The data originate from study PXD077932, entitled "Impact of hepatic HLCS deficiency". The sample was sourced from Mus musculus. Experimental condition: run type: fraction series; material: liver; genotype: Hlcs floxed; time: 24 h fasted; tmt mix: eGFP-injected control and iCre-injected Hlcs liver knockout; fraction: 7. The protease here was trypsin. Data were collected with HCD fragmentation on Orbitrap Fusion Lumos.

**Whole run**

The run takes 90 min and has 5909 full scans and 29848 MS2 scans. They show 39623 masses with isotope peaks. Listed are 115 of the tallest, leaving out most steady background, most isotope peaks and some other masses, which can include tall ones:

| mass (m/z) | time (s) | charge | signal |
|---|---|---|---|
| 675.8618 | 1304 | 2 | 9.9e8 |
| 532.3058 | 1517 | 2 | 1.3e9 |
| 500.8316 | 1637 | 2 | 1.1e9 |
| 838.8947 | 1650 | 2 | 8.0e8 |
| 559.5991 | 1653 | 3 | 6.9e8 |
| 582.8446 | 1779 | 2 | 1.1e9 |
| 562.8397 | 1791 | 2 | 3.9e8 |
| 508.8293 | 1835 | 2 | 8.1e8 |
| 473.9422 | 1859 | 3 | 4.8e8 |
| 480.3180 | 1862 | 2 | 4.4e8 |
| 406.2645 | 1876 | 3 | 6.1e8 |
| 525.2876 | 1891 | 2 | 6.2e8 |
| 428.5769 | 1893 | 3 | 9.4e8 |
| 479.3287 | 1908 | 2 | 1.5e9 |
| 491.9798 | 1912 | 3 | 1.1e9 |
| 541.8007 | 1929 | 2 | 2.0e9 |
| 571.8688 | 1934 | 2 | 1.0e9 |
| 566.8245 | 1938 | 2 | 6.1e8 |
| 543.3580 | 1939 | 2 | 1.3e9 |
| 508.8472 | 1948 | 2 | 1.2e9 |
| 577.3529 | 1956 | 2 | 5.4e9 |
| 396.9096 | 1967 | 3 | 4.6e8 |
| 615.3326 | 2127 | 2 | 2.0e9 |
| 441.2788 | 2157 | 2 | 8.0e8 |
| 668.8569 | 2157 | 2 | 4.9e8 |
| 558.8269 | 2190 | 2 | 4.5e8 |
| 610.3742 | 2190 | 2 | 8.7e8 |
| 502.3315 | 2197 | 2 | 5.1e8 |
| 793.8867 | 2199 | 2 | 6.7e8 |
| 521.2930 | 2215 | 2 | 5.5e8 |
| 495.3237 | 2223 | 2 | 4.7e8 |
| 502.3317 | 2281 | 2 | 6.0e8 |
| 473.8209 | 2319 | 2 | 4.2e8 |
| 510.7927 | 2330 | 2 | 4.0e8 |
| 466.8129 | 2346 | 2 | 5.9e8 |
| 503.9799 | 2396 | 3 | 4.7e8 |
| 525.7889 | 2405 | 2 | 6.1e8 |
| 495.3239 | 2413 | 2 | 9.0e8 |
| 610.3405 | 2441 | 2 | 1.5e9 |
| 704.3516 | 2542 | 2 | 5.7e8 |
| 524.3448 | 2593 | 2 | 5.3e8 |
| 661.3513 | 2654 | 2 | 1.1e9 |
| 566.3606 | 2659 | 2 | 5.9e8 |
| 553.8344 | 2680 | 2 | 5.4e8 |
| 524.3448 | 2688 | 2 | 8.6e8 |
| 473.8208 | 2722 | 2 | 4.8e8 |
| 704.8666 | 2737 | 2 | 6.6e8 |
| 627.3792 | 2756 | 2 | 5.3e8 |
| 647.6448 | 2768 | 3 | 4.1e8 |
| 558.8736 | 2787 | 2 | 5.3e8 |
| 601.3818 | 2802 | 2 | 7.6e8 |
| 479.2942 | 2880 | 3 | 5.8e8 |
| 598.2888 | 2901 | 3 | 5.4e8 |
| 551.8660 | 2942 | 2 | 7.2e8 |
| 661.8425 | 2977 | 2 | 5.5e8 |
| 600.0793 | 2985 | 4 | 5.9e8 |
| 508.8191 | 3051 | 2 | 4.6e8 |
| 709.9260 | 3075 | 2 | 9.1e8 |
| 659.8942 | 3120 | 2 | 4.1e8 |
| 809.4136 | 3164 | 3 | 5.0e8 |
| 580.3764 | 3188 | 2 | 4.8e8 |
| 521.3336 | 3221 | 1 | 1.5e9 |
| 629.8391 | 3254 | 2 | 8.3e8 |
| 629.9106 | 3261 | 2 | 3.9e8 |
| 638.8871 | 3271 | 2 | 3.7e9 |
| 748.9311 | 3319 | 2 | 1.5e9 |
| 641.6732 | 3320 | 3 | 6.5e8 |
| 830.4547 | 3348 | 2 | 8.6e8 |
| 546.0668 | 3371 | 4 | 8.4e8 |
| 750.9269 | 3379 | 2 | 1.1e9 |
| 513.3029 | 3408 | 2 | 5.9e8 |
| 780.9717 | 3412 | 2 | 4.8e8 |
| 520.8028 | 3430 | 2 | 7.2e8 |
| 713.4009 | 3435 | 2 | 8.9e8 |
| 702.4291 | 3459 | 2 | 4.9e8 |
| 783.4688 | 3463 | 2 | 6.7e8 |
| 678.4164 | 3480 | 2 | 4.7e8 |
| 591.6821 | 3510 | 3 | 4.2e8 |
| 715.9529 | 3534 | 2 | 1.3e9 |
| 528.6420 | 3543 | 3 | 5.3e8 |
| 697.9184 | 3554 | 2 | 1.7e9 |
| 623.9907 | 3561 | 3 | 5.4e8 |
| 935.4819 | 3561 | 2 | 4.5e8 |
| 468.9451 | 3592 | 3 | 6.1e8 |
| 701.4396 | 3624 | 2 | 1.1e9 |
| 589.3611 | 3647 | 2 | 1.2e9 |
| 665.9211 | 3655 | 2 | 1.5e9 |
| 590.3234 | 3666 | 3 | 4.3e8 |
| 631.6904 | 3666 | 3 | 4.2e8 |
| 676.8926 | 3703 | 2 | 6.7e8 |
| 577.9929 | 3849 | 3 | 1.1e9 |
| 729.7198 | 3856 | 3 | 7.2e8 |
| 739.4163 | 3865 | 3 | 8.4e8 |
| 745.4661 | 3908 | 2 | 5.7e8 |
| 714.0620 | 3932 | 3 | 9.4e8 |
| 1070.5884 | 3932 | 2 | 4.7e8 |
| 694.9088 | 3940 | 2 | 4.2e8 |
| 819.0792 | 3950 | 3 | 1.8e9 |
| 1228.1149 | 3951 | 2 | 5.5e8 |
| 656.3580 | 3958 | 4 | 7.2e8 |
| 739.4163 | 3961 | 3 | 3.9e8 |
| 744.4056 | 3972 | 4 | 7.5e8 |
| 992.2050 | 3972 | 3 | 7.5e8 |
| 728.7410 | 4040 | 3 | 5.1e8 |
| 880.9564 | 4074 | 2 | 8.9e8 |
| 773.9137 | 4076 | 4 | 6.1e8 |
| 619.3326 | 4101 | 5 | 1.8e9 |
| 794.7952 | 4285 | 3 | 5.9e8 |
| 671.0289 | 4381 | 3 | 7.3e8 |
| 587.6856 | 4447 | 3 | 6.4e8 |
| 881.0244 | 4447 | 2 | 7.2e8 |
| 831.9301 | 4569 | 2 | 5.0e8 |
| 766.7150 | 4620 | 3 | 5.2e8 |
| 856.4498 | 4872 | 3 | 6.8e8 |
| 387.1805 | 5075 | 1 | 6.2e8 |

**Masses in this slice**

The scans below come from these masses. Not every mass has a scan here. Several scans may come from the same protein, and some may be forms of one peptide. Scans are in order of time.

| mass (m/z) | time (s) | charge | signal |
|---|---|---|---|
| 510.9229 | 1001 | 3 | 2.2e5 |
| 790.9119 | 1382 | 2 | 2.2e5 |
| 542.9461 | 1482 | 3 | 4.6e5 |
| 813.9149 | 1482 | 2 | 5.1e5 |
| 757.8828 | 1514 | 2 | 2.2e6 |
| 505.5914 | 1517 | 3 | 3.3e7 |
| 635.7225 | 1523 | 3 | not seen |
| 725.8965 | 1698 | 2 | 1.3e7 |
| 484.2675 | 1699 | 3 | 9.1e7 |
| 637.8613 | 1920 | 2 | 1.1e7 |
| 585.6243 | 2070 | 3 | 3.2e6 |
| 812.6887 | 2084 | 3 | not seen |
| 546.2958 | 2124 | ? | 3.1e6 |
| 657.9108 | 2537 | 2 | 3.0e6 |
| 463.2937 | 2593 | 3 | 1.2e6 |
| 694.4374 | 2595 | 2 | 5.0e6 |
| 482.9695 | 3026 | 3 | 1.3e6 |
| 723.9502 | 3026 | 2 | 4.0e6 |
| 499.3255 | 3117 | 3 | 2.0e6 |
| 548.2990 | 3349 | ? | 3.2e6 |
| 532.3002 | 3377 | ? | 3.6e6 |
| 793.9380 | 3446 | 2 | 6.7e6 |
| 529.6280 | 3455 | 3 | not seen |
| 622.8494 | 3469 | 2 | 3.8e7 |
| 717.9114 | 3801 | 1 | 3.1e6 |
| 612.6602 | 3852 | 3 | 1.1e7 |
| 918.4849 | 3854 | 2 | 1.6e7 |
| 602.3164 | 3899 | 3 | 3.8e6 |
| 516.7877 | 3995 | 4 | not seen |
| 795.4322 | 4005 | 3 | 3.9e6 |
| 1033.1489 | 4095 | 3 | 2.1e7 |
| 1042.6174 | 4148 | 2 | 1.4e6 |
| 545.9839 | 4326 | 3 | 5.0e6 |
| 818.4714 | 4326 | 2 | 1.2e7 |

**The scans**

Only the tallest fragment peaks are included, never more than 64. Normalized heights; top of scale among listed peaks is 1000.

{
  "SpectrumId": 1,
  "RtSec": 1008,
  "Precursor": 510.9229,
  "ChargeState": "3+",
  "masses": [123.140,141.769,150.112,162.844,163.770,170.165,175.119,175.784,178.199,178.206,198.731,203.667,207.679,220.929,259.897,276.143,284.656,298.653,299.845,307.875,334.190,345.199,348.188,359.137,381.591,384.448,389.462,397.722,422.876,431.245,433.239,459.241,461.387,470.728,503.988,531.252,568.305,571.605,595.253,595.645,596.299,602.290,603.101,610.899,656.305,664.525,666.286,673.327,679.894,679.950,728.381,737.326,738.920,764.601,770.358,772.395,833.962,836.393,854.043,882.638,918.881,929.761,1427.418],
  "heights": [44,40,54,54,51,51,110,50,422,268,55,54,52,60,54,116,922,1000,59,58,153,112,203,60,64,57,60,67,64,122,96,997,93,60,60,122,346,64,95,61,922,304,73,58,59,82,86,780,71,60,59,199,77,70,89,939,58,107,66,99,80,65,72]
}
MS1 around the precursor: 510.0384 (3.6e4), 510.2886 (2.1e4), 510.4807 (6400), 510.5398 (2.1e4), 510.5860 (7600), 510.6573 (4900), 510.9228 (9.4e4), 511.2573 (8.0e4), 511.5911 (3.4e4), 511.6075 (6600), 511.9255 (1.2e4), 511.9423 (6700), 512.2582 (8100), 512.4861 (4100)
Fragment ions: 298.653 is b3++, 459.241 is b2, 772.395 is y8-CH4SO, 596.299 is b3, 673.327 is y7-CH4SO, 568.305 is a3, 602.290 is y6-CH4SO, 348.188 is b4++, 737.326 is y7, 431.245 is a2, 531.252 is y5-CH4SO, 345.199 is b1, 175.119 is y1, 836.393 is y8, 433.239 is b6++, 595.253 is y5, 666.286 is y6, 397.722 is b5++
Potential peptides:
1) [+229.1629]-DNHVVAAGSM[+15.9949]ER | almost certain, 99%

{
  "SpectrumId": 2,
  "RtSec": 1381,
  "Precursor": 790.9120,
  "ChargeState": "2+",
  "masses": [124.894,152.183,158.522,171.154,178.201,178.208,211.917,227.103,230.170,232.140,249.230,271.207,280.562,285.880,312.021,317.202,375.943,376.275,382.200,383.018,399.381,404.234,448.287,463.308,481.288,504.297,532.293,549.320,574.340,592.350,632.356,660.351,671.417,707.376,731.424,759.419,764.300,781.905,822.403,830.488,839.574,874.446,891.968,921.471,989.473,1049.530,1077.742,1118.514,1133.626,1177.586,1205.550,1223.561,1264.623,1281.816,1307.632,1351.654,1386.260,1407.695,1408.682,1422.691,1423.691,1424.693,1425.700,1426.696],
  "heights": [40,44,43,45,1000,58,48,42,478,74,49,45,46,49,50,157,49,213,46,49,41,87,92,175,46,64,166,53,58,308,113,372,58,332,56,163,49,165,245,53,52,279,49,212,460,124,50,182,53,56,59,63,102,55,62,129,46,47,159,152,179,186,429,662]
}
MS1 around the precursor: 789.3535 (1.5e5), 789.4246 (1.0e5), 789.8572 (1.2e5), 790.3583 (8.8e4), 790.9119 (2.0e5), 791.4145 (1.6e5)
Fragment ions: 230.170 is intact tag, 989.473 is b7, 660.351 is b4, 707.376 is y4, 592.350 is y3, 874.446 is b6, 822.403 is y5, 376.275 is y1, 921.471 is y6, 1118.514 is b8, 463.308 is y2, 532.293 is b3, 781.905 is p-H2O++, 759.419 is b5, 317.202 is b1, 1049.530 is y7, 632.356 is a4, 1264.623 is y9, 404.234 is b2, 504.297 is a3, 1205.550 is b9, 574.340 is y3-H2O, 731.424 is a5, 1177.586 is y8
Potential peptides:
1) [+229.1629]-SSQQVDDESK[+229.1629] | almost certain, 99%

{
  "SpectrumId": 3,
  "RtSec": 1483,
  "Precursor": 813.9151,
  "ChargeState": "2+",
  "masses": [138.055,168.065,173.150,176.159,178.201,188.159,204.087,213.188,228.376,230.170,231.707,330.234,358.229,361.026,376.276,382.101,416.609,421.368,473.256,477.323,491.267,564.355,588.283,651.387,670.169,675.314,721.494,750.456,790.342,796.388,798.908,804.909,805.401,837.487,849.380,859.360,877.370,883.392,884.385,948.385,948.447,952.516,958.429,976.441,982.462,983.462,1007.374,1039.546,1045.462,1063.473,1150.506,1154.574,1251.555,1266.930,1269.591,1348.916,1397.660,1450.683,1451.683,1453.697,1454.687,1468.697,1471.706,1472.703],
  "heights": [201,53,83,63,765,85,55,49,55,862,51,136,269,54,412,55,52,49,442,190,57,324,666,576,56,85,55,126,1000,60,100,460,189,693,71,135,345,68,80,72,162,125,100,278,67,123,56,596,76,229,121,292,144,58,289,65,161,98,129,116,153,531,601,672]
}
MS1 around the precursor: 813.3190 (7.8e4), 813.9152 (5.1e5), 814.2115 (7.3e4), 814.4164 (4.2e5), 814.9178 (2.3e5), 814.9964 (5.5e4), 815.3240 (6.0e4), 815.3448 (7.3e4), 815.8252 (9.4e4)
Fragment ions: 790.342 is b5, 230.170 is intact tag, 837.487 is y6, 588.283 is b3, 1039.546 is y8, 651.387 is y4, 804.909 is p-H2O++, 473.256 is b2, 376.276 is y1, 877.370 is b6, 564.355 is y3, 1154.574 is y9, 1269.591 is y10, 976.441 is b7, 358.229 is b1, 1063.473 is b8, 477.323 is y2, 805.401 is p-NH3++, 948.447 is a7, 1251.555 is b10, 330.234 is a1, 859.360 is b6-H2O, 750.456 is y5, 952.516 is y7, 1150.506 is b9, 958.429 is b7-H2O, 675.314 is b4, 1045.462 is b8-H2O, 849.380 is a6
Potential peptides:
1) [+229.1629]-QDDSDSVSSTK[+229.1629] | almost certain, 99%

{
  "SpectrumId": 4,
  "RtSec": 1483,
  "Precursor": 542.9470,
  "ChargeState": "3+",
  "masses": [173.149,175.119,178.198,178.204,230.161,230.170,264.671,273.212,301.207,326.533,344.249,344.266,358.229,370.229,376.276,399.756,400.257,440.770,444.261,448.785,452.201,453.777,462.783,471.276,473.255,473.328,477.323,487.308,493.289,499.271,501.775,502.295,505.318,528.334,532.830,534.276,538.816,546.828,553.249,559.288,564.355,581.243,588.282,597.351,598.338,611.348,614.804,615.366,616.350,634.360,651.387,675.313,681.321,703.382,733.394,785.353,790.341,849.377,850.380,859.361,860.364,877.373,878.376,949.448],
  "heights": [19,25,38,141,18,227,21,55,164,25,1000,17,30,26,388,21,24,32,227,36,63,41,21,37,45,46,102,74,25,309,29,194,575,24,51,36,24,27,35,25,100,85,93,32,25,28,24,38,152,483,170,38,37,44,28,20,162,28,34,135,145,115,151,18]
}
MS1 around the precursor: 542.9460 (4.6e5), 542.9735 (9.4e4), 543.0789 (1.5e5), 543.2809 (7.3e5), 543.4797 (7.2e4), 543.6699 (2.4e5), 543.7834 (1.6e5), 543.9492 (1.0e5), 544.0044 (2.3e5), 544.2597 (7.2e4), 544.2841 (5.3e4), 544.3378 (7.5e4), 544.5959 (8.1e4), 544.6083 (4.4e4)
The same neutral mass as scan 3, at another charge and at about the same time. Shared peaks include scan 3's b3, b4, b5, b6, y1, y2, y3 and y4.
Fragment ions: 634.360 is y4-NH3, 376.276 is y1, 230.170 is intact tag, 651.387 is y4, 790.341 is b5, 860.364 is b6-H2O isotope, 859.361 is b6-H2O, 877.373 is b6, 477.323 is y2, 564.355 is y3, 588.282 is b3, 473.255 is b2, 675.313 is b4, 358.229 is b1, 849.377 is a6, 230.161 is y2-H2O++
Potential peptides:
1) [+229.1629]-QDDSDSVSSTK[+229.1629] | almost certain, 99%

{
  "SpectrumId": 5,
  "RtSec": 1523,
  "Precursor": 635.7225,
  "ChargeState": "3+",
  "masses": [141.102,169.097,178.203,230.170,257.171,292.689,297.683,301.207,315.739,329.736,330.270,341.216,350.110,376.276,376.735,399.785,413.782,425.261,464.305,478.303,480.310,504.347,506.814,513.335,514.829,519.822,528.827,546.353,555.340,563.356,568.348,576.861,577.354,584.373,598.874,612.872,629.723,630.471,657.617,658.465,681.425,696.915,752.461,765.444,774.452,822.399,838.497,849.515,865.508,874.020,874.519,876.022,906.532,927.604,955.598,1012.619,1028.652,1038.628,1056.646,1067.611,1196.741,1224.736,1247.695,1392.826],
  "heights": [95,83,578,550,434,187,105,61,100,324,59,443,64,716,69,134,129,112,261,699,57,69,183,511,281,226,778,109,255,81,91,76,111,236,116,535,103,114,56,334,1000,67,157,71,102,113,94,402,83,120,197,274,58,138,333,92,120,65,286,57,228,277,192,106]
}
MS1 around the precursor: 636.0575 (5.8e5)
Fragment ions: 681.425 is y4, 528.827 is b6++, 376.276 is y1, 478.303 is b5++, 230.170 is intact tag, 612.872 is b8++, 513.335 is y2, 341.216 is y4++, 257.171 is y2++, 849.515 is y6, 658.465 is b2, 955.598 is b5, 329.736 is b2++, 1056.646 is b6, 1224.736 is b8, 584.373 is y3, 1196.741 is a8, 519.822 is b6-H2O++, 1247.695 is y10, 292.689 is y3++, 752.461 is y5, 927.604 is a5, 413.782 is b4++, 1028.652 is a6, 630.471 is a2, 425.261 is y6++, 577.354 is b7++, 1392.826 is b10, 629.723 is p-H2O+++, 141.102 is int PA-CO, 568.348 is b7-H2O++, 169.097 is int PA, 765.444 is b11++, 376.735 is y5++, 696.915 is b10++, 1038.628 is b6-H2O, 301.207 is b1
Potential peptides:
1) [+229.1629]-AK[+229.1629]PAETPAPAHK[+229.1629] | almost certain, 99%

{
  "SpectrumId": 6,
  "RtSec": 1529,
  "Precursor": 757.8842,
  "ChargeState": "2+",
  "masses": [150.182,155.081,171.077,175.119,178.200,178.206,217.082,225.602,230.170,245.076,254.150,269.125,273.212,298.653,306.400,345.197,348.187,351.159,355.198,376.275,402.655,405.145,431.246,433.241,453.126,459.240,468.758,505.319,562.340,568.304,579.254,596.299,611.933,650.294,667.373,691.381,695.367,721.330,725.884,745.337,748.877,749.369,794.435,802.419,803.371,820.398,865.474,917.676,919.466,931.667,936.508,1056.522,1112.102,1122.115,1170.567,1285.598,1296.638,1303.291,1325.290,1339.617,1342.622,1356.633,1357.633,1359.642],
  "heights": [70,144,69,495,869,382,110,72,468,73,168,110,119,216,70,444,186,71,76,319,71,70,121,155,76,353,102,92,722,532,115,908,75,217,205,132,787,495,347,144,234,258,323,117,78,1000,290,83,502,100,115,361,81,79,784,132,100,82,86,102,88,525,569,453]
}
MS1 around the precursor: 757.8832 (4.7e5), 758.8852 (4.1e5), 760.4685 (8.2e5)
Relative to scan 1, the neutral mass is about 15.99 Da lighter. The peaks in common include scan 1's b1, b2, b3, b6++ and y1. Moved by the same mass: scan 1's y5 to 579.254, y6 to 650.294, y7 to 721.330, y8 to 820.398.
Fragment ions: 820.398 is y8, 596.299 is b3, 695.367 is b4, 1170.567 is y11, 568.304 is a3, 919.466 is y9, 175.119 is y1, 721.330 is y7, 230.170 is intact tag, 345.197 is b1, 1056.522 is y10, 459.240 is b2, 794.435 is b5, 865.474 is b6, 749.369 is p-NH3++, 748.877 is p-H2O++, 650.294 is y6, 667.373 is a4, 433.241 is b6++, 431.246 is a2, 936.508 is b7, 579.254 is y5, 468.758 is b7++, 803.371 is y8-NH3, 405.145 is int GSME
Potential peptides:
1) [+229.1629]-DNHVVAAGSMER | almost certain, 99%

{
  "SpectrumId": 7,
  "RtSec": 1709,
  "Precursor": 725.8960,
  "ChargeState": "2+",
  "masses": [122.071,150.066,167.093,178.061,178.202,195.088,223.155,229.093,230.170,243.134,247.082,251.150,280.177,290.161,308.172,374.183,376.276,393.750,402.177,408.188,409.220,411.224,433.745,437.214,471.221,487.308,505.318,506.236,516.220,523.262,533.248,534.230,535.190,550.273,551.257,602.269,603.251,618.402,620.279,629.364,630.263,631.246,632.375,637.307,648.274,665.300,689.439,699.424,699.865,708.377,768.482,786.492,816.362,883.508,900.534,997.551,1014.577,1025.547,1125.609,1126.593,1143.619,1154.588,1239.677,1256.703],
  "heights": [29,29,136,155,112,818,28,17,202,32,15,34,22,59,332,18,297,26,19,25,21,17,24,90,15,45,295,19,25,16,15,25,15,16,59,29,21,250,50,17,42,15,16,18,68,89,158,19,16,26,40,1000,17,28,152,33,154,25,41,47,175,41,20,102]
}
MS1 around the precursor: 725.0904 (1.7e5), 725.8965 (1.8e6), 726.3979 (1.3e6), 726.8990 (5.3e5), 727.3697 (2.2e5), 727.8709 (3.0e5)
Fragment ions: 786.492 is y5, 195.088 is b2, 308.172 is b3, 376.276 is y1, 505.318 is y2, 618.402 is y3, 230.170 is intact tag, 1143.619 is y8, 689.439 is y4, 1014.577 is y7, 900.534 is y6, 167.093 is a2, 1256.703 is y9, 437.214 is b4, 665.300 is b6, 648.274 is b6-NH3, 290.161 is b3-H2O, 551.257 is b5, 1126.593 is y8-NH3, 487.308 is y2-H2O, 1125.609 is y8-H2O, 768.482 is y5-H2O, 251.150 is int HL, 997.551 is y7-NH3, 243.134 is int LE, 223.155 is int HL-CO, 883.508 is y6-NH3, 393.750 is y5++, 534.230 is b5-NH3, 280.177 is a3, 409.220 is a4, 1239.677 is y9-NH3, 637.307 is a6, 816.362 is b8-NH3, 411.224 is int PALE, 229.093 is int NN, 523.262 is a5, 471.221 is int LENN, 533.248 is b5-H2O
Potential peptides:
1) GHLENNPALEK[+229.1629] | almost certain, 99%

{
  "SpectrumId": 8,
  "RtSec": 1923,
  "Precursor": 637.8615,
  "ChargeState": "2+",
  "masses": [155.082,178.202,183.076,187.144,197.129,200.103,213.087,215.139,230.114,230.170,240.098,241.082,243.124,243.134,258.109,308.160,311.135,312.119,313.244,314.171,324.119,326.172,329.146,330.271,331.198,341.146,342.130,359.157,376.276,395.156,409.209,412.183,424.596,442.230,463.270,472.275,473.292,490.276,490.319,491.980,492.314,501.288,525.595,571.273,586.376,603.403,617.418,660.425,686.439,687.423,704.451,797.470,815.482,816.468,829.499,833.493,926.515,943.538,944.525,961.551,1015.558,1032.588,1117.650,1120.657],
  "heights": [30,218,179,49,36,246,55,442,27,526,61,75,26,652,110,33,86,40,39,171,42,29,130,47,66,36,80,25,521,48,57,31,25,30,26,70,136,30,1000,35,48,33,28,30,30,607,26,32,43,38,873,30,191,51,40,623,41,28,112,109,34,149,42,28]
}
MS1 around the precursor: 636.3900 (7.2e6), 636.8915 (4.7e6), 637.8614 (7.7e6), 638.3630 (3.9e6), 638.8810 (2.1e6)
Fragment ions: 490.319 is y2, 704.451 is y4, 243.134 is b2, 833.493 is y5, 603.403 is y3, 230.170 is intact tag, 376.276 is y1, 215.139 is a2, 200.103 is int AQ, 815.482 is y5-H2O, 314.171 is b3, 1032.588 is y7, 473.292 is y2-NH3, 329.146 is int EAQ, 944.525 is y6-NH3, 258.109 is int QE, 961.551 is y6, 311.135 is int EAQ-H2O, 472.275 is y6-H2O++, 240.098 is int QE-H2O, 816.468 is y5-NH3, 686.439 is y4-H2O, 687.423 is y4-NH3, 341.146 is int QET-H2O, 1015.558 is y7-NH3, 571.273 is b5, 586.376 is y3-NH3, 442.230 is b4, 943.538 is y6-H2O, 230.114 is int QE-CO, 359.157 is int QET
Potential peptides:
1) LEAQETLNK[+229.1629] | almost certain, 99%

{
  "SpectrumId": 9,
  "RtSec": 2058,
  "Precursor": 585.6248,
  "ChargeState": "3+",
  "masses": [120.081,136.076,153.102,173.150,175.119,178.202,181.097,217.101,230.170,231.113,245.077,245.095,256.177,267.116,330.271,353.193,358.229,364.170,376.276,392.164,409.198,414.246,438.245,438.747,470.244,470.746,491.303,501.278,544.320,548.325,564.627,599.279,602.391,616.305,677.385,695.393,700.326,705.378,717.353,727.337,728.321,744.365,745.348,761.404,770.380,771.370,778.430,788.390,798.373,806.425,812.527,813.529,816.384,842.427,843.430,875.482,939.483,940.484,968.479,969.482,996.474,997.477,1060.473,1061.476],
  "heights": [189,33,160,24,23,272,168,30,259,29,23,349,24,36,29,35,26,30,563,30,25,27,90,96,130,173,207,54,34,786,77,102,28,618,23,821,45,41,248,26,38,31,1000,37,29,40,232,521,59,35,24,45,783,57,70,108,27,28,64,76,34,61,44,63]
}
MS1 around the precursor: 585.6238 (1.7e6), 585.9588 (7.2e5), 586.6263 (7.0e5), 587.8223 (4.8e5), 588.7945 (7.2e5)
Fragment ions: 745.348 is b7, 695.393 is y4, 548.325 is y3, 816.384 is b8, 616.305 is b6, 376.276 is y1, 788.390 is a8, 245.095 is int PM[+15.9949], 230.170 is intact tag, 717.353 is a7, 778.430 is y5-CH4SO, 491.303 is y2, 120.081 is b2-NH3++, 470.244 is y6++, 875.482 is y6-CH4SO, 599.279 is b6-NH3, 438.747 is y6-CH4SO++ isotope, 438.245 is y6-CH4SO++, 798.373 is b8-H2O, 842.427 is y5, 501.278 is b5, 1060.473 is b10, 728.321 is b7-NH3, 996.474 is b10-CH4SO, 392.164 is int PM[+15.9949]F, 364.170 is b7-H2O++, 217.101 is int PM[+15.9949]-CO, 940.484 is y6 isotope, 414.246 is b4, 939.483 is y6, 727.337 is b7-H2O, 256.177 is b2, 677.385 is y4-H2O, 245.077 is int DE
Potential peptides:
1) RVGTSDEAPM[+15.9949]FGDK[+229.1629] | almost certain, 99%

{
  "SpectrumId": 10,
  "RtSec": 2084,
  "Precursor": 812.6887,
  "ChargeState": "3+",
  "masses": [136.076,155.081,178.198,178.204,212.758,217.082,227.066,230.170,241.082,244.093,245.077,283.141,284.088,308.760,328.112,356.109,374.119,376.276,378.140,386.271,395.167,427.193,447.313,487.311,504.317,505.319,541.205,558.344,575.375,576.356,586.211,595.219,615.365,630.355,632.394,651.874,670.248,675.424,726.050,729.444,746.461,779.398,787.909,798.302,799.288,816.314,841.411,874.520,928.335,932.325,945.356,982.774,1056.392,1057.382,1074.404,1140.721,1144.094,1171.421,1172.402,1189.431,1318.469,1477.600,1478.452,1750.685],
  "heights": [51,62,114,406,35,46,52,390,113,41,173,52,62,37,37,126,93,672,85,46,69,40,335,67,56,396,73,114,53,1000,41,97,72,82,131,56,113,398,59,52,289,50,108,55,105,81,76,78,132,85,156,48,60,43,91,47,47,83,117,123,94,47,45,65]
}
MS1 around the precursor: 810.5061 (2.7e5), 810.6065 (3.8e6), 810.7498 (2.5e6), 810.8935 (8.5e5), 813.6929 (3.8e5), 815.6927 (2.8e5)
Fragment ions: 576.356 is y3, 376.276 is y1, 675.424 is y4, 505.319 is y2, 230.170 is intact tag, 746.461 is y5, 245.077 is int ED, 945.356 is b7, 928.335 is b7-NH3, 356.109 is int EED-H2O, 1189.431 is b9, 1172.402 is b9-NH3, 558.344 is y3-H2O, 241.082 is b2-NH3, 670.248 is b5-NH3, 799.288 is b6-NH3, 595.219 is b9++, 1318.469 is b10, 374.119 is int EED, 1074.404 is b8, 378.140 is b3-NH3, 1171.421 is b9-H2O, 816.314 is b6, 874.520 is y7, 541.205 is b4-NH3, 395.167 is b3, 487.311 is y2-H2O, 1056.392 is b8-H2O, 798.302 is b6-H2O, 227.066 is int ED-H2O, 136.076 is Y immonium, 217.082 is int ED-CO, 1057.382 is b8-NH3, 244.093 is int DGA, 586.211 is b9-H2O++
Potential peptides:
1) QEHYEEEEDEEDGAAVAEK[+229.1629] | almost certain, 99%

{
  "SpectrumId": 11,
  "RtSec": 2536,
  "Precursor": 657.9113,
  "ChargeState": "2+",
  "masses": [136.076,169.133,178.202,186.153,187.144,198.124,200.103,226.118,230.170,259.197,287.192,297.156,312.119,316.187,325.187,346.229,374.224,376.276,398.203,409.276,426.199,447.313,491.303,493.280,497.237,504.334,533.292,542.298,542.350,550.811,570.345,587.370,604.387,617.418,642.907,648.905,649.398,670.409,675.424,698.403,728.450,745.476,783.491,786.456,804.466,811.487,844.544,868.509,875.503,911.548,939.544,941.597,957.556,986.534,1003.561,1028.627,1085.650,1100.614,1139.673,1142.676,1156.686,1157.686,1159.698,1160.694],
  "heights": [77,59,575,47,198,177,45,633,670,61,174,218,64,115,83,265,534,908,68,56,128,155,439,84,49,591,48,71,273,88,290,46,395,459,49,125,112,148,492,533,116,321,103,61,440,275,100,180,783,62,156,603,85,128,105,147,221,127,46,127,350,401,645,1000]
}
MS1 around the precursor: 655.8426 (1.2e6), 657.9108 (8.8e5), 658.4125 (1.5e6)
Fragment ions: 376.276 is y1, 230.170 is intact tag, 941.597 is y7, 504.334 is y3, 374.224 is b2, 698.403 is b5, 617.418 is y4, 745.476 is y5, 570.345 is b4, 811.487 is b6, 542.350 is a4, 346.229 is a2, 868.509 is b7, 287.192 is b1, 939.544 is b8, 447.313 is y2, 670.409 is a5, 1028.627 is y8, 648.905 is p-H2O++, 728.450 is y5-NH3, 649.398 is p-NH3++, 783.491 is a6, 844.544 is y6, 325.187 is int PVQ, 911.548 is a8, 259.197 is a1
Potential peptides:
1) [+229.1629]-GSPVQLGAK[+229.1629] | almost certain, 99%

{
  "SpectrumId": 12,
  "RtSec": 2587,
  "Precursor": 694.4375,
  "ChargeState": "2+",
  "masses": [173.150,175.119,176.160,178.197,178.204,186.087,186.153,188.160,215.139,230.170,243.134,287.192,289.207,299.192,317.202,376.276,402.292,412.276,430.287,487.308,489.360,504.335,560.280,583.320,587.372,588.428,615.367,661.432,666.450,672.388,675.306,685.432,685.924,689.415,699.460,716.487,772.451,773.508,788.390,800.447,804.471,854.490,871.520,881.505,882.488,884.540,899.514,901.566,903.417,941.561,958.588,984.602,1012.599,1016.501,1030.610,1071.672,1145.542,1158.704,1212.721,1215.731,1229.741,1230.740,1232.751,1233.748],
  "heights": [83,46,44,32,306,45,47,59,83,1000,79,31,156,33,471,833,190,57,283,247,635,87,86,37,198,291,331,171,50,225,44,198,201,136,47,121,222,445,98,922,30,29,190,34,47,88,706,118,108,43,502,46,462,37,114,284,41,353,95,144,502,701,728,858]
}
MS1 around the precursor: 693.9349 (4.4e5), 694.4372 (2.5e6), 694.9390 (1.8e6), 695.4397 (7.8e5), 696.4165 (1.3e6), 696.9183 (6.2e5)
Fragment ions: 230.170 is intact tag, 800.447 is b6, 376.276 is y1, 899.514 is b7, 489.360 is y2, 958.588 is y7, 317.202 is b1, 1012.599 is b8, 773.508 is y5, 615.367 is b4, 588.428 is y3, 1071.672 is y8, 430.287 is b2, 487.308 is b3, 672.388 is b5, 772.451 is a6, 685.924 is p-NH3++, 587.372 is a4, 685.432 is p-H2O++, 402.292 is a2, 871.520 is a7, 289.207 is a1, 716.487 is y4, 901.566 is y6, 884.540 is y6-NH3, 412.276 is b2-H2O, 699.460 is y4-NH3, 882.488 is b7-NH3, 984.602 is a8, 186.087 is int GQ, 941.561 is y7-NH3, 881.505 is b7-H2O
Potential peptides:
1) [+229.1629]-SLGQGQVIK[+229.1629] | almost certain, 99%

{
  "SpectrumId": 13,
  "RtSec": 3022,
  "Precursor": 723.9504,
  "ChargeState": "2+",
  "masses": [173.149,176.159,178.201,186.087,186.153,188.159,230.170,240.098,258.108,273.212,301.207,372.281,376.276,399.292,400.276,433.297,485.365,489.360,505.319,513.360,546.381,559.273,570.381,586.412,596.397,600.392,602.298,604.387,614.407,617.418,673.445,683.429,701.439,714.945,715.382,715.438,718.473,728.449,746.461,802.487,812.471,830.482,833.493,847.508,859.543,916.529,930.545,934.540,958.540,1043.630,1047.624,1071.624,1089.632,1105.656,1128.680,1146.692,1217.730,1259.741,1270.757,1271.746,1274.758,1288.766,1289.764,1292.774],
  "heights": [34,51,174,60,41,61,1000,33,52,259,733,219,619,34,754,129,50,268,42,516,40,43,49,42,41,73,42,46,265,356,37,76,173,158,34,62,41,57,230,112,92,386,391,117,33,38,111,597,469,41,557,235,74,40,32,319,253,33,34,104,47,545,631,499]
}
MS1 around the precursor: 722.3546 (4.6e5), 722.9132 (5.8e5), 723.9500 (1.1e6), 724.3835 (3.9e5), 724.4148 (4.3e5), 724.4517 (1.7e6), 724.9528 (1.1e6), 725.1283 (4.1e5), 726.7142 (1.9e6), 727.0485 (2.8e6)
Fragment ions: 230.170 is intact tag, 400.276 is b2, 301.207 is b1, 376.276 is y1, 934.540 is y6, 1047.624 is y7, 513.360 is b3, 958.540 is b7, 833.493 is y5, 830.482 is b6, 617.418 is y3, 1146.692 is y8, 489.360 is y2, 614.407 is b4, 273.212 is a1, 1071.624 is b8, 746.461 is y4, 372.281 is a2, 701.439 is b5, 714.945 is p-H2O++, 802.487 is a6, 930.545 is a7, 812.471 is b6-H2O, 683.429 is b5-H2O, 600.392 is y3-NH3, 715.438 is p-NH3++, 728.449 is y4-H2O, 258.108 is int EQ, 485.365 is a3, 586.412 is a4, 596.397 is b4-H2O, 1043.630 is a8, 916.529 is y6-H2O, 673.445 is a5, 240.098 is int EQ-H2O, 1128.680 is y8-H2O
Potential peptides:
1) [+229.1629]-AVLTSEQLK[+229.1629] | almost certain, 99%

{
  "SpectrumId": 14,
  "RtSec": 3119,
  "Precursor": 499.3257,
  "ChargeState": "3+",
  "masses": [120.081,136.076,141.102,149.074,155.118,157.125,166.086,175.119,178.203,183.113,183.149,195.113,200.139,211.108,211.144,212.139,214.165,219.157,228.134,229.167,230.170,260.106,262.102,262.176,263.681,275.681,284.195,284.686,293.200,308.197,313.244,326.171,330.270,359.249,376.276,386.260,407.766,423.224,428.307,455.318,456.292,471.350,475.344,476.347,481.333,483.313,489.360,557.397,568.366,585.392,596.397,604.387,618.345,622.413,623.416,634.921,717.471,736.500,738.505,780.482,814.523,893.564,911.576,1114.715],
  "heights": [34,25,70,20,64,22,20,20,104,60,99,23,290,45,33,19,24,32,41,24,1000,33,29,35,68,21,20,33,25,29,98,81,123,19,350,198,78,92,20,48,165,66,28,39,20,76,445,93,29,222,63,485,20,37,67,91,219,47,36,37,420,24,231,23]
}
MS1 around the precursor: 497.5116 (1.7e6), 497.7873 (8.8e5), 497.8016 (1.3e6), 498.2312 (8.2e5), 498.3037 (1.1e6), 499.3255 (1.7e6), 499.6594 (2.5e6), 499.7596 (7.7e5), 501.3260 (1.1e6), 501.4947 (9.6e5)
Fragment ions: 230.170 is intact tag, 604.387 is y3, 489.360 is y2, 814.523 is y5, 376.276 is y1, 200.139 is a2, 911.576 is y6, 585.392 is b3, 717.471 is y4, 456.292 is y6++, 183.149 is int PL-CO, 557.397 is a3, 423.224 is int PPLD, 634.921 is y7++, 326.171 is int PLD, 407.766 is y5++, 471.350 is y2-H2O, 455.318 is int K[+229.1629]P, 211.108 is b2-NH3, 228.134 is b2, 211.144 is int PL, 284.686 is b3-NH3++, 568.366 is b3-NH3, 308.197 is int PPL, 293.200 is b3++, 893.564 is y6-H2O, 195.113 is int PP, 284.195 is b3-H2O++, 359.249 is y1-NH3
Potential peptides:
1) NIK[+229.1629]PPLDLK[+229.1629] | almost certain, 99%

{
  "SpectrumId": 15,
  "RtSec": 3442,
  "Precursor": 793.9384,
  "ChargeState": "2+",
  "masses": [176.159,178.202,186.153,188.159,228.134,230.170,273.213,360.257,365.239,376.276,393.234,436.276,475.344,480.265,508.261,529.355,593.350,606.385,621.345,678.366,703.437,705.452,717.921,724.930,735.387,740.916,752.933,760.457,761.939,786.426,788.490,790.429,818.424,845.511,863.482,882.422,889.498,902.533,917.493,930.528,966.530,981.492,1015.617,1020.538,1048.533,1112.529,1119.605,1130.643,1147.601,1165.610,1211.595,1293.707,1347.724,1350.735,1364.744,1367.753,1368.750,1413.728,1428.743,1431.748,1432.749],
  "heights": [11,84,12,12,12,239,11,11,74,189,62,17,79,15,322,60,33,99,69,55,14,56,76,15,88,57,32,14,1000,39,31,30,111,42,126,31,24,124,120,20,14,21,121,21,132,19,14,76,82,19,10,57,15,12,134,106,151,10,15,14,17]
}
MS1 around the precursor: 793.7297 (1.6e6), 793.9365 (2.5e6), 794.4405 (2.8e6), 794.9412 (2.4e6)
Fragment ions: 761.939 is p-CH4SO++, 508.261 is b2, 230.170 is intact tag, 376.276 is y1, 1048.533 is b8-CH4SO, 902.533 is y7-CH4SO, 1015.617 is y8-CH4SO, 917.493 is b7-CH4SO, 818.424 is b6-CH4SO, 606.385 is y3, 735.387 is b5, 1147.601 is b9-CH4SO, 475.344 is y2, 1130.643 is y9-CH4SO, 365.239 is a1, 621.345 is b3, 393.234 is b1, 705.452 is y4, 678.366 is b4, 845.511 is y6-CH4SO, 593.350 is a3, 788.490 is y5-CH4SO, 882.422 is b6, 981.492 is b7, 1112.529 is b8, 480.265 is a2, 966.530 is y7, 228.134 is int LGG, 1211.595 is b9
Potential peptides:
1) [+229.1629]-YDLGGM[+15.9949]VMVK[+229.1629] | almost certain, 99%

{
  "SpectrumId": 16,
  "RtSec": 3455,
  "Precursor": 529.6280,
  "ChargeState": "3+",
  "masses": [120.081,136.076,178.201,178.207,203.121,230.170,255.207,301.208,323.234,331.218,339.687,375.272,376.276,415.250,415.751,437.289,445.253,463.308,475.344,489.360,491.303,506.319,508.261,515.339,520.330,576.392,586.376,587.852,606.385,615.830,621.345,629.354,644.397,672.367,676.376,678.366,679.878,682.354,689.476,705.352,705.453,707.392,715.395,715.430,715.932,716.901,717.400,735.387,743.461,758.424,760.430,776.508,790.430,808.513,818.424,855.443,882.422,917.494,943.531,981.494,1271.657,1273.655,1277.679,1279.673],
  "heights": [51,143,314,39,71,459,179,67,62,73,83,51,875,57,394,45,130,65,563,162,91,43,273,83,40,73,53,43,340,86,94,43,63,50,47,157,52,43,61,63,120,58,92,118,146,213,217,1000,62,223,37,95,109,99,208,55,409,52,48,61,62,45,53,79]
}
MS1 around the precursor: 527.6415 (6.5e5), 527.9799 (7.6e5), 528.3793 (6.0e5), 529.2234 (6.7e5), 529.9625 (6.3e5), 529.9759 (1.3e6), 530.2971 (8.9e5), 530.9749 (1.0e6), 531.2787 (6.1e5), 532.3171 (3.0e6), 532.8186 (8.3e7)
Same neutral mass as scan 15, at another charge and at about the same time. Recurring here: that scan's b4, b5, b6, b7, y1, y2, y3 and y4.
Fragment ions: 735.387 is b5, 376.276 is y1, 475.344 is y2, 230.170 is intact tag, 882.422 is b6, 606.385 is y3, 508.261 is b2, 818.424 is b6-CH4SO, 678.366 is b4, 136.076 is Y immonium, 705.453 is y4, 621.345 is b3, 981.494 is b7, 707.392 is a5, 917.494 is b7-CH4SO
Potential peptides:
1) [+229.1629]-YDLGGM[+15.9949]VMVK[+229.1629] | almost certain, 99%

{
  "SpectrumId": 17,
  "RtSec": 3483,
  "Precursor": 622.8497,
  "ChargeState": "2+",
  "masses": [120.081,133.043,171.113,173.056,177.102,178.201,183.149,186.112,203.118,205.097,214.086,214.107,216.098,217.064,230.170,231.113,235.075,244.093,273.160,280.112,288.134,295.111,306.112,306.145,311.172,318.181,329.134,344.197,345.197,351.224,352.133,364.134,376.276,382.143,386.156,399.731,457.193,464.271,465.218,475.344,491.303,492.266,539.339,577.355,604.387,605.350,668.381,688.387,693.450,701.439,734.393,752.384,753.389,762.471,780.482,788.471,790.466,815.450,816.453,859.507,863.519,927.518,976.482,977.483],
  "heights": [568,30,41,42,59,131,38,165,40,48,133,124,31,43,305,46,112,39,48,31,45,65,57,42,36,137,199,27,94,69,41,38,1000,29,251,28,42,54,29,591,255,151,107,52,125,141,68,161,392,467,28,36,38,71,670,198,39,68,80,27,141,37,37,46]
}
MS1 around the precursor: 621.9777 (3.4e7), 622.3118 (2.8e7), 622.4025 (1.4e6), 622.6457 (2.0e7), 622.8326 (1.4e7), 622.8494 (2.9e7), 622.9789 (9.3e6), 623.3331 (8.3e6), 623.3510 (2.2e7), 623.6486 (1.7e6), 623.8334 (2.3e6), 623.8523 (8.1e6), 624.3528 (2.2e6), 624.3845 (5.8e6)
Fragment ions: 376.276 is y1, 780.482 is y5, 475.344 is y2, 120.081 is F immonium, 693.450 is y4, 230.170 is intact tag, 863.519 is y6-CH4SO, 318.181 is b3, 235.075 is int M[+15.9949]S, 762.471 is y5-H2O, 295.111 is int FM[+15.9949], 177.102 is int GF-CO, 306.112 is int M[+15.9949]SA, 205.097 is int GF, 288.134 is int SAF-H2O, 217.064 is int M[+15.9949]S-H2O, 306.145 is int SAF, 171.113 is b2, 352.133 is int GFM[+15.9949], 364.134 is int FM[+15.9949]S-H2O, 927.518 is y6, 465.218 is b4, 382.143 is int FM[+15.9949]S
Potential peptides:
1) LGFM[+15.9949]SAFVK[+229.1629] | almost certain, 99%

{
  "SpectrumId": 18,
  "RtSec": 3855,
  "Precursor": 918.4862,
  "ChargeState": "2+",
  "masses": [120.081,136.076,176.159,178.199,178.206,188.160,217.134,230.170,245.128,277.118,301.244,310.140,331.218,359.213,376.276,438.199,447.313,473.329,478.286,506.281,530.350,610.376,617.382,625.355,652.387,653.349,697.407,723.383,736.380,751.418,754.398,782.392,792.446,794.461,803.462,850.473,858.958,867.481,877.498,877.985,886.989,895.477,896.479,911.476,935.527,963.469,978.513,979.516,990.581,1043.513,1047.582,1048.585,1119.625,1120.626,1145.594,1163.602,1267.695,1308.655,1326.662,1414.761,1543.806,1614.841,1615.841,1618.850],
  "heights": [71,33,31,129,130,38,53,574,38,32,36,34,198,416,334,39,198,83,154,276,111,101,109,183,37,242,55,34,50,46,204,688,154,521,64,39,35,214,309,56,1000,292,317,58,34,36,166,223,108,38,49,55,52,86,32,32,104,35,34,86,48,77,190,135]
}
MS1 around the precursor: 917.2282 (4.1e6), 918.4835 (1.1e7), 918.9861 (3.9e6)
Fragment ions: 782.392 is b4, 230.170 is intact tag, 794.461 is y5, 359.213 is b1, 376.276 is y1, 896.479 is b5 isotope, 877.498 is y6-CH4SO, 895.477 is b5, 506.281 is b2, 653.349 is b3, 867.481 is a5, 754.398 is a4, 331.218 is a1, 447.313 is y2, 625.355 is a3, 978.513 is b6-CH4SO, 478.286 is a2, 990.581 is y7-CH4SO, 610.376 is y3, 120.081 is F immonium, 697.407 is y4, 1119.625 is y8-CH4SO, 136.076 is Y immonium
Potential peptides:
1) [+229.1629]-EFFEIM[+15.9949]PSYAK[+229.1629] | almost certain, 99%

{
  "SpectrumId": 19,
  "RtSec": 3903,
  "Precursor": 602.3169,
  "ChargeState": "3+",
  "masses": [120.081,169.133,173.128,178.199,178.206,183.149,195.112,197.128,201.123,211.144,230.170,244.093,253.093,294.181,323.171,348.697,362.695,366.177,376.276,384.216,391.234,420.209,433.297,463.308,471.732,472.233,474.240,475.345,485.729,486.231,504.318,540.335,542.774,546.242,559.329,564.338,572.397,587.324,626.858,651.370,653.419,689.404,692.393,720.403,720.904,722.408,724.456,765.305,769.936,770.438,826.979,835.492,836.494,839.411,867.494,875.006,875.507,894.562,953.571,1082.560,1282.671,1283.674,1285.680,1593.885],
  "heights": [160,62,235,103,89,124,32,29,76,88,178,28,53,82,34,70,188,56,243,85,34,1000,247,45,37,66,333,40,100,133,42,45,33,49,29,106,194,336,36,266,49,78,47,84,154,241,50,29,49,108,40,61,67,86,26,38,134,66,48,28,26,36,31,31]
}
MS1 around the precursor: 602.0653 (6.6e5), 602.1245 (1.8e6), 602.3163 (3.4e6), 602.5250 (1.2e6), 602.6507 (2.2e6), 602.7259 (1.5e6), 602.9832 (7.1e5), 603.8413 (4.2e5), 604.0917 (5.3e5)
Fragment ions: 420.209 is b5++, 587.324 is b3, 474.240 is b2, 651.370 is y4, 433.297 is y2, 376.276 is y1, 722.408 is y5, 362.695 is b4++, 230.170 is intact tag, 564.338 is y3, 485.729 is b6++, 839.411 is b5, 835.492 is y6, 366.177 is int DLH, 253.093 is int HD, 559.329 is a3
Potential peptides:
1) [+229.1629]-EDLHDMLASMGK[+229.1629] | almost certain, 99%

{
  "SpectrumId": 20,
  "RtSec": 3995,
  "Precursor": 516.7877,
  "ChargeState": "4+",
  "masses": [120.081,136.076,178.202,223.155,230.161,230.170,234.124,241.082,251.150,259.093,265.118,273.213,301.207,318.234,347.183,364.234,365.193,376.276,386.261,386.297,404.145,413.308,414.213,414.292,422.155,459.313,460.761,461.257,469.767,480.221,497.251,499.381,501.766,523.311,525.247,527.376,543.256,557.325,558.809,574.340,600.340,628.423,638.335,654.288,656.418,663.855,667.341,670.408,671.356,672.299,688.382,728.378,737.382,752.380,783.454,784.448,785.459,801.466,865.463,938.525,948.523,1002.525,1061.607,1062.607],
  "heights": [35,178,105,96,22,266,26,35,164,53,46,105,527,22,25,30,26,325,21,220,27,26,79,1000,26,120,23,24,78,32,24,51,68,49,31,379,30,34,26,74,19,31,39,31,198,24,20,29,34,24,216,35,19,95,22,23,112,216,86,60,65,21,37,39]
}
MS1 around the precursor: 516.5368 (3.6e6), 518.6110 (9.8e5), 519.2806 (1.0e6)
Fragment ions: 414.292 is b2, 301.207 is b1, 527.376 is b3, 376.276 is y1, 230.170 is intact tag, 386.297 is a2, 801.466 is y5-CH4SO, 688.382 is p+++, 656.418 is b4, 136.076 is Y immonium, 251.150 is int LH, 459.313 is y2-CH4SO, 785.459 is b5, 273.213 is a1, 223.155 is int LH-CO, 752.380 is y4, 865.463 is y5, 414.213 is int YLH, 469.767 is y6-CH4SO++, 574.340 is y3-CH4SO, 501.766 is y6++, 948.523 is b6, 938.525 is y6-CH4SO, 259.093 is int EE, 499.381 is a3, 523.311 is y2, 1062.607 is b7 isotope, 638.335 is y3, 1061.607 is b7, 241.082 is int EE-H2O, 480.221 is int HLND, 628.423 is a4, 543.256 is int EYLH, 364.234 is int LHL, 404.145 is int EEY-H2O, 365.193 is int HLN, 422.155 is int EEY, 1002.525 is y6
Potential peptides:
1) [+229.1629]-AIIEEYLHLNDM[+15.9949]K[+229.1629] at M+1 | almost certain, 99%

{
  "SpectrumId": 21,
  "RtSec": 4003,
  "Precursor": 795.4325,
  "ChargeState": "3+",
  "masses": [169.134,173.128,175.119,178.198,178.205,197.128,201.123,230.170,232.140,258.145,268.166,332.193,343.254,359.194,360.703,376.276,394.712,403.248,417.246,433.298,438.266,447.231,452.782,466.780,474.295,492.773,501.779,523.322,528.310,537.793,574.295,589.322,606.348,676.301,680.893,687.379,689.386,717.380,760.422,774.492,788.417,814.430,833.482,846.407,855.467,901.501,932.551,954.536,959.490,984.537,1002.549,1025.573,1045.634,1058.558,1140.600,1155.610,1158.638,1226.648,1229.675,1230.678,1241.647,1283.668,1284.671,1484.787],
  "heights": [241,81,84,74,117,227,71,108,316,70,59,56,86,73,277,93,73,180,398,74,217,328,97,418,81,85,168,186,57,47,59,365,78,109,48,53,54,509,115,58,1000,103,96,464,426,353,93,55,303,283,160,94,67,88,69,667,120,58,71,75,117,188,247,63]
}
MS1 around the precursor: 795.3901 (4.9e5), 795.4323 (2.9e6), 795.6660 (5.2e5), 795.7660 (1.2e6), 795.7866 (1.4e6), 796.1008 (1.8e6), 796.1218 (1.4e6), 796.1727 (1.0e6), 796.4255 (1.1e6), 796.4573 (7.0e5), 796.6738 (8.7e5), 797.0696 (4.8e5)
Fragment ions: 788.417 is b5, 1155.610 is y12, 717.380 is b4, 846.407 is y9, 589.322 is b3, 901.501 is b6, 447.231 is y5, 959.490 is y10, 984.537 is b7-H2O, 1284.671 is y14 isotope, 169.134 is int PV-CO, 197.128 is int PV, 1283.668 is y14, 1002.549 is b7, 1158.638 is b9, 760.422 is a5, 676.301 is y7, 230.170 is intact tag, 1058.558 is y11, 343.254 is b1, 175.119 is y1, 173.128 is int TV-CO, 474.295 is b2, 1230.678 is b10 isotope, 1229.675 is b10, 201.123 is int TV, 258.145 is int TVG, 268.166 is int APV, 1226.648 is y13, 689.386 is a4
Potential peptides:
1) [+229.1629]-IMDQAITVGAPVIGLNDSGGAR | almost certain, 99%

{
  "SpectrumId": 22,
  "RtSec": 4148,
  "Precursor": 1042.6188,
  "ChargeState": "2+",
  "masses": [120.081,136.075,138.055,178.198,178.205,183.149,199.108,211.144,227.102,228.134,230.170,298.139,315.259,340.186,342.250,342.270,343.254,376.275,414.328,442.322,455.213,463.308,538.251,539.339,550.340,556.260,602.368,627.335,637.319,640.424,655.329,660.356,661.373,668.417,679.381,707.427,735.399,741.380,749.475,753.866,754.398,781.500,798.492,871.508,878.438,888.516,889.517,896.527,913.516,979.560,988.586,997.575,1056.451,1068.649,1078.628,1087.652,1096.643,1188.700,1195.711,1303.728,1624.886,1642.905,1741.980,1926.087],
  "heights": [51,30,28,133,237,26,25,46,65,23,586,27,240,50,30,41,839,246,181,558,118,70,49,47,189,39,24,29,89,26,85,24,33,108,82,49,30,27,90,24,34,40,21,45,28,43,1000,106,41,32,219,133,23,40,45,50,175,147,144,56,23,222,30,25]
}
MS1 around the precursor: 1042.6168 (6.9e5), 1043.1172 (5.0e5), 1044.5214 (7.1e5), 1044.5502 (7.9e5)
Fragment ions: 889.517 is y6, 343.254 is b1, 230.170 is intact tag, 442.322 is b2, 376.275 is y1, 315.259 is a1, 1642.905 is y13, 988.586 is y7, 550.340 is y3, 414.328 is a2, 1096.643 is b8, 1188.700 is y9, 1195.711 is b9, 997.575 is b7, 455.213 is int PELD, 668.417 is b4, 896.527 is b6, 655.329 is int PELDTV, 679.381 is y4, 463.308 is y2, 227.102 is int PE, 1303.728 is y10, 340.186 is int PEL, 1087.652 is y8, 211.144 is int PL, 1078.628 is b8-H2O, 781.500 is b5, 1068.649 is a8, 556.260 is int PELDT, 661.373 is y4-H2O, 979.560 is b7-H2O, 1741.980 is y14, 640.424 is a4, 183.149 is int PL-CO, 199.108 is int PE-CO, 1624.886 is y13-H2O
Potential peptides:
1) [+229.1629]-LVPELDTVVPLESSK[+229.1629] | almost certain, 99%

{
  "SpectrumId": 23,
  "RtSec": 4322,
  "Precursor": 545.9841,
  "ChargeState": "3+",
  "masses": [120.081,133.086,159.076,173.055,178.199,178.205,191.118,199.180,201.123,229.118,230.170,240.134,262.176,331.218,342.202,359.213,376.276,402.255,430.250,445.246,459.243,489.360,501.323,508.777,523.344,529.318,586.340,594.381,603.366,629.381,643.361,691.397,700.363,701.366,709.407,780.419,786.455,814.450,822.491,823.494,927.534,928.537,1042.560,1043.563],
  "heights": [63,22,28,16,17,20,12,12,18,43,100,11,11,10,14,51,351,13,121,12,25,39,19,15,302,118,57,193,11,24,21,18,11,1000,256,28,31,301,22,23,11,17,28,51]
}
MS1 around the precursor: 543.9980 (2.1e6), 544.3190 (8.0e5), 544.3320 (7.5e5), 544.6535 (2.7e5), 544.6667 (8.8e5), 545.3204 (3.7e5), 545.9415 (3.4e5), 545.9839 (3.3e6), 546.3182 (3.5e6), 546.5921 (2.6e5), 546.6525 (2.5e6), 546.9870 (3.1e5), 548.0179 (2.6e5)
Fragment ions: 701.366 is b5, 376.276 is y1, 523.344 is y2, 814.450 is b6, 709.407 is y4, 594.381 is y3, 430.250 is b2, 529.318 is b3, 230.170 is intact tag, 120.081 is F immonium, 586.340 is b4, 359.213 is b1, 229.118 is int DL, 786.455 is a6, 1042.560 is b8, 823.494 is y5 isotope, 822.491 is y5, 501.323 is a3, 691.397 is y4-H2O, 201.123 is int DL-CO, 173.055 is int GD, 342.202 is int DLL, 402.255 is a2, 262.176 is y2++, 927.534 is b7, 331.218 is a1
Potential peptides:
1) [+229.1629]-EAVGDLLDAFK[+229.1629] | almost certain, 99%

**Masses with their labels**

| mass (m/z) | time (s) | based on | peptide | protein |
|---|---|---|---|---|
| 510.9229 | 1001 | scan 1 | [+229.1629]-DNHVVAAGSM[+15.9949]ER | Qprt |
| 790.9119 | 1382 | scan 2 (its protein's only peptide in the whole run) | [+229.1629]-SSQQVDDESK[+229.1629] | Srbd1 (rests on one peptide) |
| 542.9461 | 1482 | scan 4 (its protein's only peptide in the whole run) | [+229.1629]-QDDSDSVSSTK[+229.1629] | UPF0489 protein C5orf22 homolog (Q8BGC1) (rests on one peptide) |
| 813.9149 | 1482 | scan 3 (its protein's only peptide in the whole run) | [+229.1629]-QDDSDSVSSTK[+229.1629] | UPF0489 protein C5orf22 homolog (Q8BGC1) (rests on one peptide) |
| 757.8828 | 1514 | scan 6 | [+229.1629]-DNHVVAAGSMER | Qprt |
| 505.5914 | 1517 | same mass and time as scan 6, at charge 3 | [+229.1629]-DNHVVAAGSMER | Qprt |
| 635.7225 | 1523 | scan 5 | [+229.1629]-AK[+229.1629]PAETPAPAHK[+229.1629] | Dlst |
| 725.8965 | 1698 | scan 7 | GHLENNPALEK[+229.1629] | Rplp0 |
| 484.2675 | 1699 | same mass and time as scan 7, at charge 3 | GHLENNPALEK[+229.1629] | Rplp0 |
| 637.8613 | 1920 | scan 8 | LEAQETLNK[+229.1629] | Golim4 |
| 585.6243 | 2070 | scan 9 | RVGTSDEAPM[+15.9949]FGDK[+229.1629] | Fkbp5 |
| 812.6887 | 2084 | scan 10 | QEHYEEEEDEEDGAAVAEK[+229.1629] | Golim4 |
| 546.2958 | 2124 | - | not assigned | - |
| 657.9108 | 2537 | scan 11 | [+229.1629]-GSPVQLGAK[+229.1629] | Fyb1 |
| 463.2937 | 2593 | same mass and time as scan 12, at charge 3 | [+229.1629]-SLGQGQVIK[+229.1629] | Fkbp5 |
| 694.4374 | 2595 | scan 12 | [+229.1629]-SLGQGQVIK[+229.1629] | Fkbp5 |
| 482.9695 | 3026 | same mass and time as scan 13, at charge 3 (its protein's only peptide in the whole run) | [+229.1629]-AVLTSEQLK[+229.1629] | Hars2 (rests on one peptide) |
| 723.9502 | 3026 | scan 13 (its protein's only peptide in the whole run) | [+229.1629]-AVLTSEQLK[+229.1629] | Hars2 (rests on one peptide) |
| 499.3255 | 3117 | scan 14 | NIK[+229.1629]PPLDLK[+229.1629] | Fyb1 |
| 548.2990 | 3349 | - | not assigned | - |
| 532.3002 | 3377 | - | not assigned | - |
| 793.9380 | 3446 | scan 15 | [+229.1629]-YDLGGM[+15.9949]VMVK[+229.1629] | Qprt |
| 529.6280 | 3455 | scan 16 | [+229.1629]-YDLGGM[+15.9949]VMVK[+229.1629] | Qprt |
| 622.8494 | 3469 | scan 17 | LGFM[+15.9949]SAFVK[+229.1629] | Dlst |
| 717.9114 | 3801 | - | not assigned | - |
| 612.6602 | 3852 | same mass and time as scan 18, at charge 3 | [+229.1629]-EFFEIM[+15.9949]PSYAK[+229.1629] | Pccb |
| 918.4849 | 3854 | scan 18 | [+229.1629]-EFFEIM[+15.9949]PSYAK[+229.1629] | Pccb |
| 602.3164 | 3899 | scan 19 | [+229.1629]-EDLHDMLASMGK[+229.1629] | a variant or close relative of Myl12b |
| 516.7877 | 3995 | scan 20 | [+229.1629]-AIIEEYLHLNDM[+15.9949]K[+229.1629] at M+1 | Eif4g1 |
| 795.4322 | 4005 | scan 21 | [+229.1629]-IMDQAITVGAPVIGLNDSGGAR | Pccb |
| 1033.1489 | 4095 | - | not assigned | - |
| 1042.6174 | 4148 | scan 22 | [+229.1629]-LVPELDTVVPLESSK[+229.1629] | Pccb |
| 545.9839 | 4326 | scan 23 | [+229.1629]-EAVGDLLDAFK[+229.1629] | Eif4g1 |
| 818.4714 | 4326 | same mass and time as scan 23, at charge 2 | [+229.1629]-EAVGDLLDAFK[+229.1629] | Eif4g1 |

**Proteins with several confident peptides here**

- Scans 1, 6, 15 and 16: 2 peptides of Nicotinate-nucleotide pyrophosphorylase [carboxylating] (Qprt, Q91X91). These scans cover residues 162-183 of its 299 residues.
- Scans 5 and 17: 2 peptides of Dihydrolipoyllysine-residue succinyltransferase component of 2-oxoglutarate dehydrogenase complex, mitochondrial (Dlst, Q9D2G2). These scans cover residues 154-165 and 279-287 of its 454 residues.
- Scans 8 and 10: 2 peptides of Golgi integral membrane protein 4 (Golim4, Q8BXA1). These scans cover residues 94-102 and 630-648 of its 655 residues.
- Scans 9 and 12: 2 peptides of Peptidyl-prolyl cis-trans isomerase FKBP5 (Fkbp5, Q64378). These scans cover residues 39-52 and 80-88 of its 456 residues.
- Scans 11 and 14: 2 peptides of FYN-binding protein 1 (Fyb1, O35601). These scans cover residues 221-229 and 411-419 of its 819 residues.
- Scans 18, 21 and 22: 3 peptides of Propionyl-CoA carboxylase beta chain, mitochondrial (Pccb, Q99MN9). These scans cover residues 146-167, 300-314 and 330-340 of its 541 residues.
- Scans 20 and 23: 2 peptides of Eukaryotic translation initiation factor 4 gamma 1 (Eif4g1, Q6NZJ6). These scans cover residues 529-539 and 1248-1260 of its 1600 residues.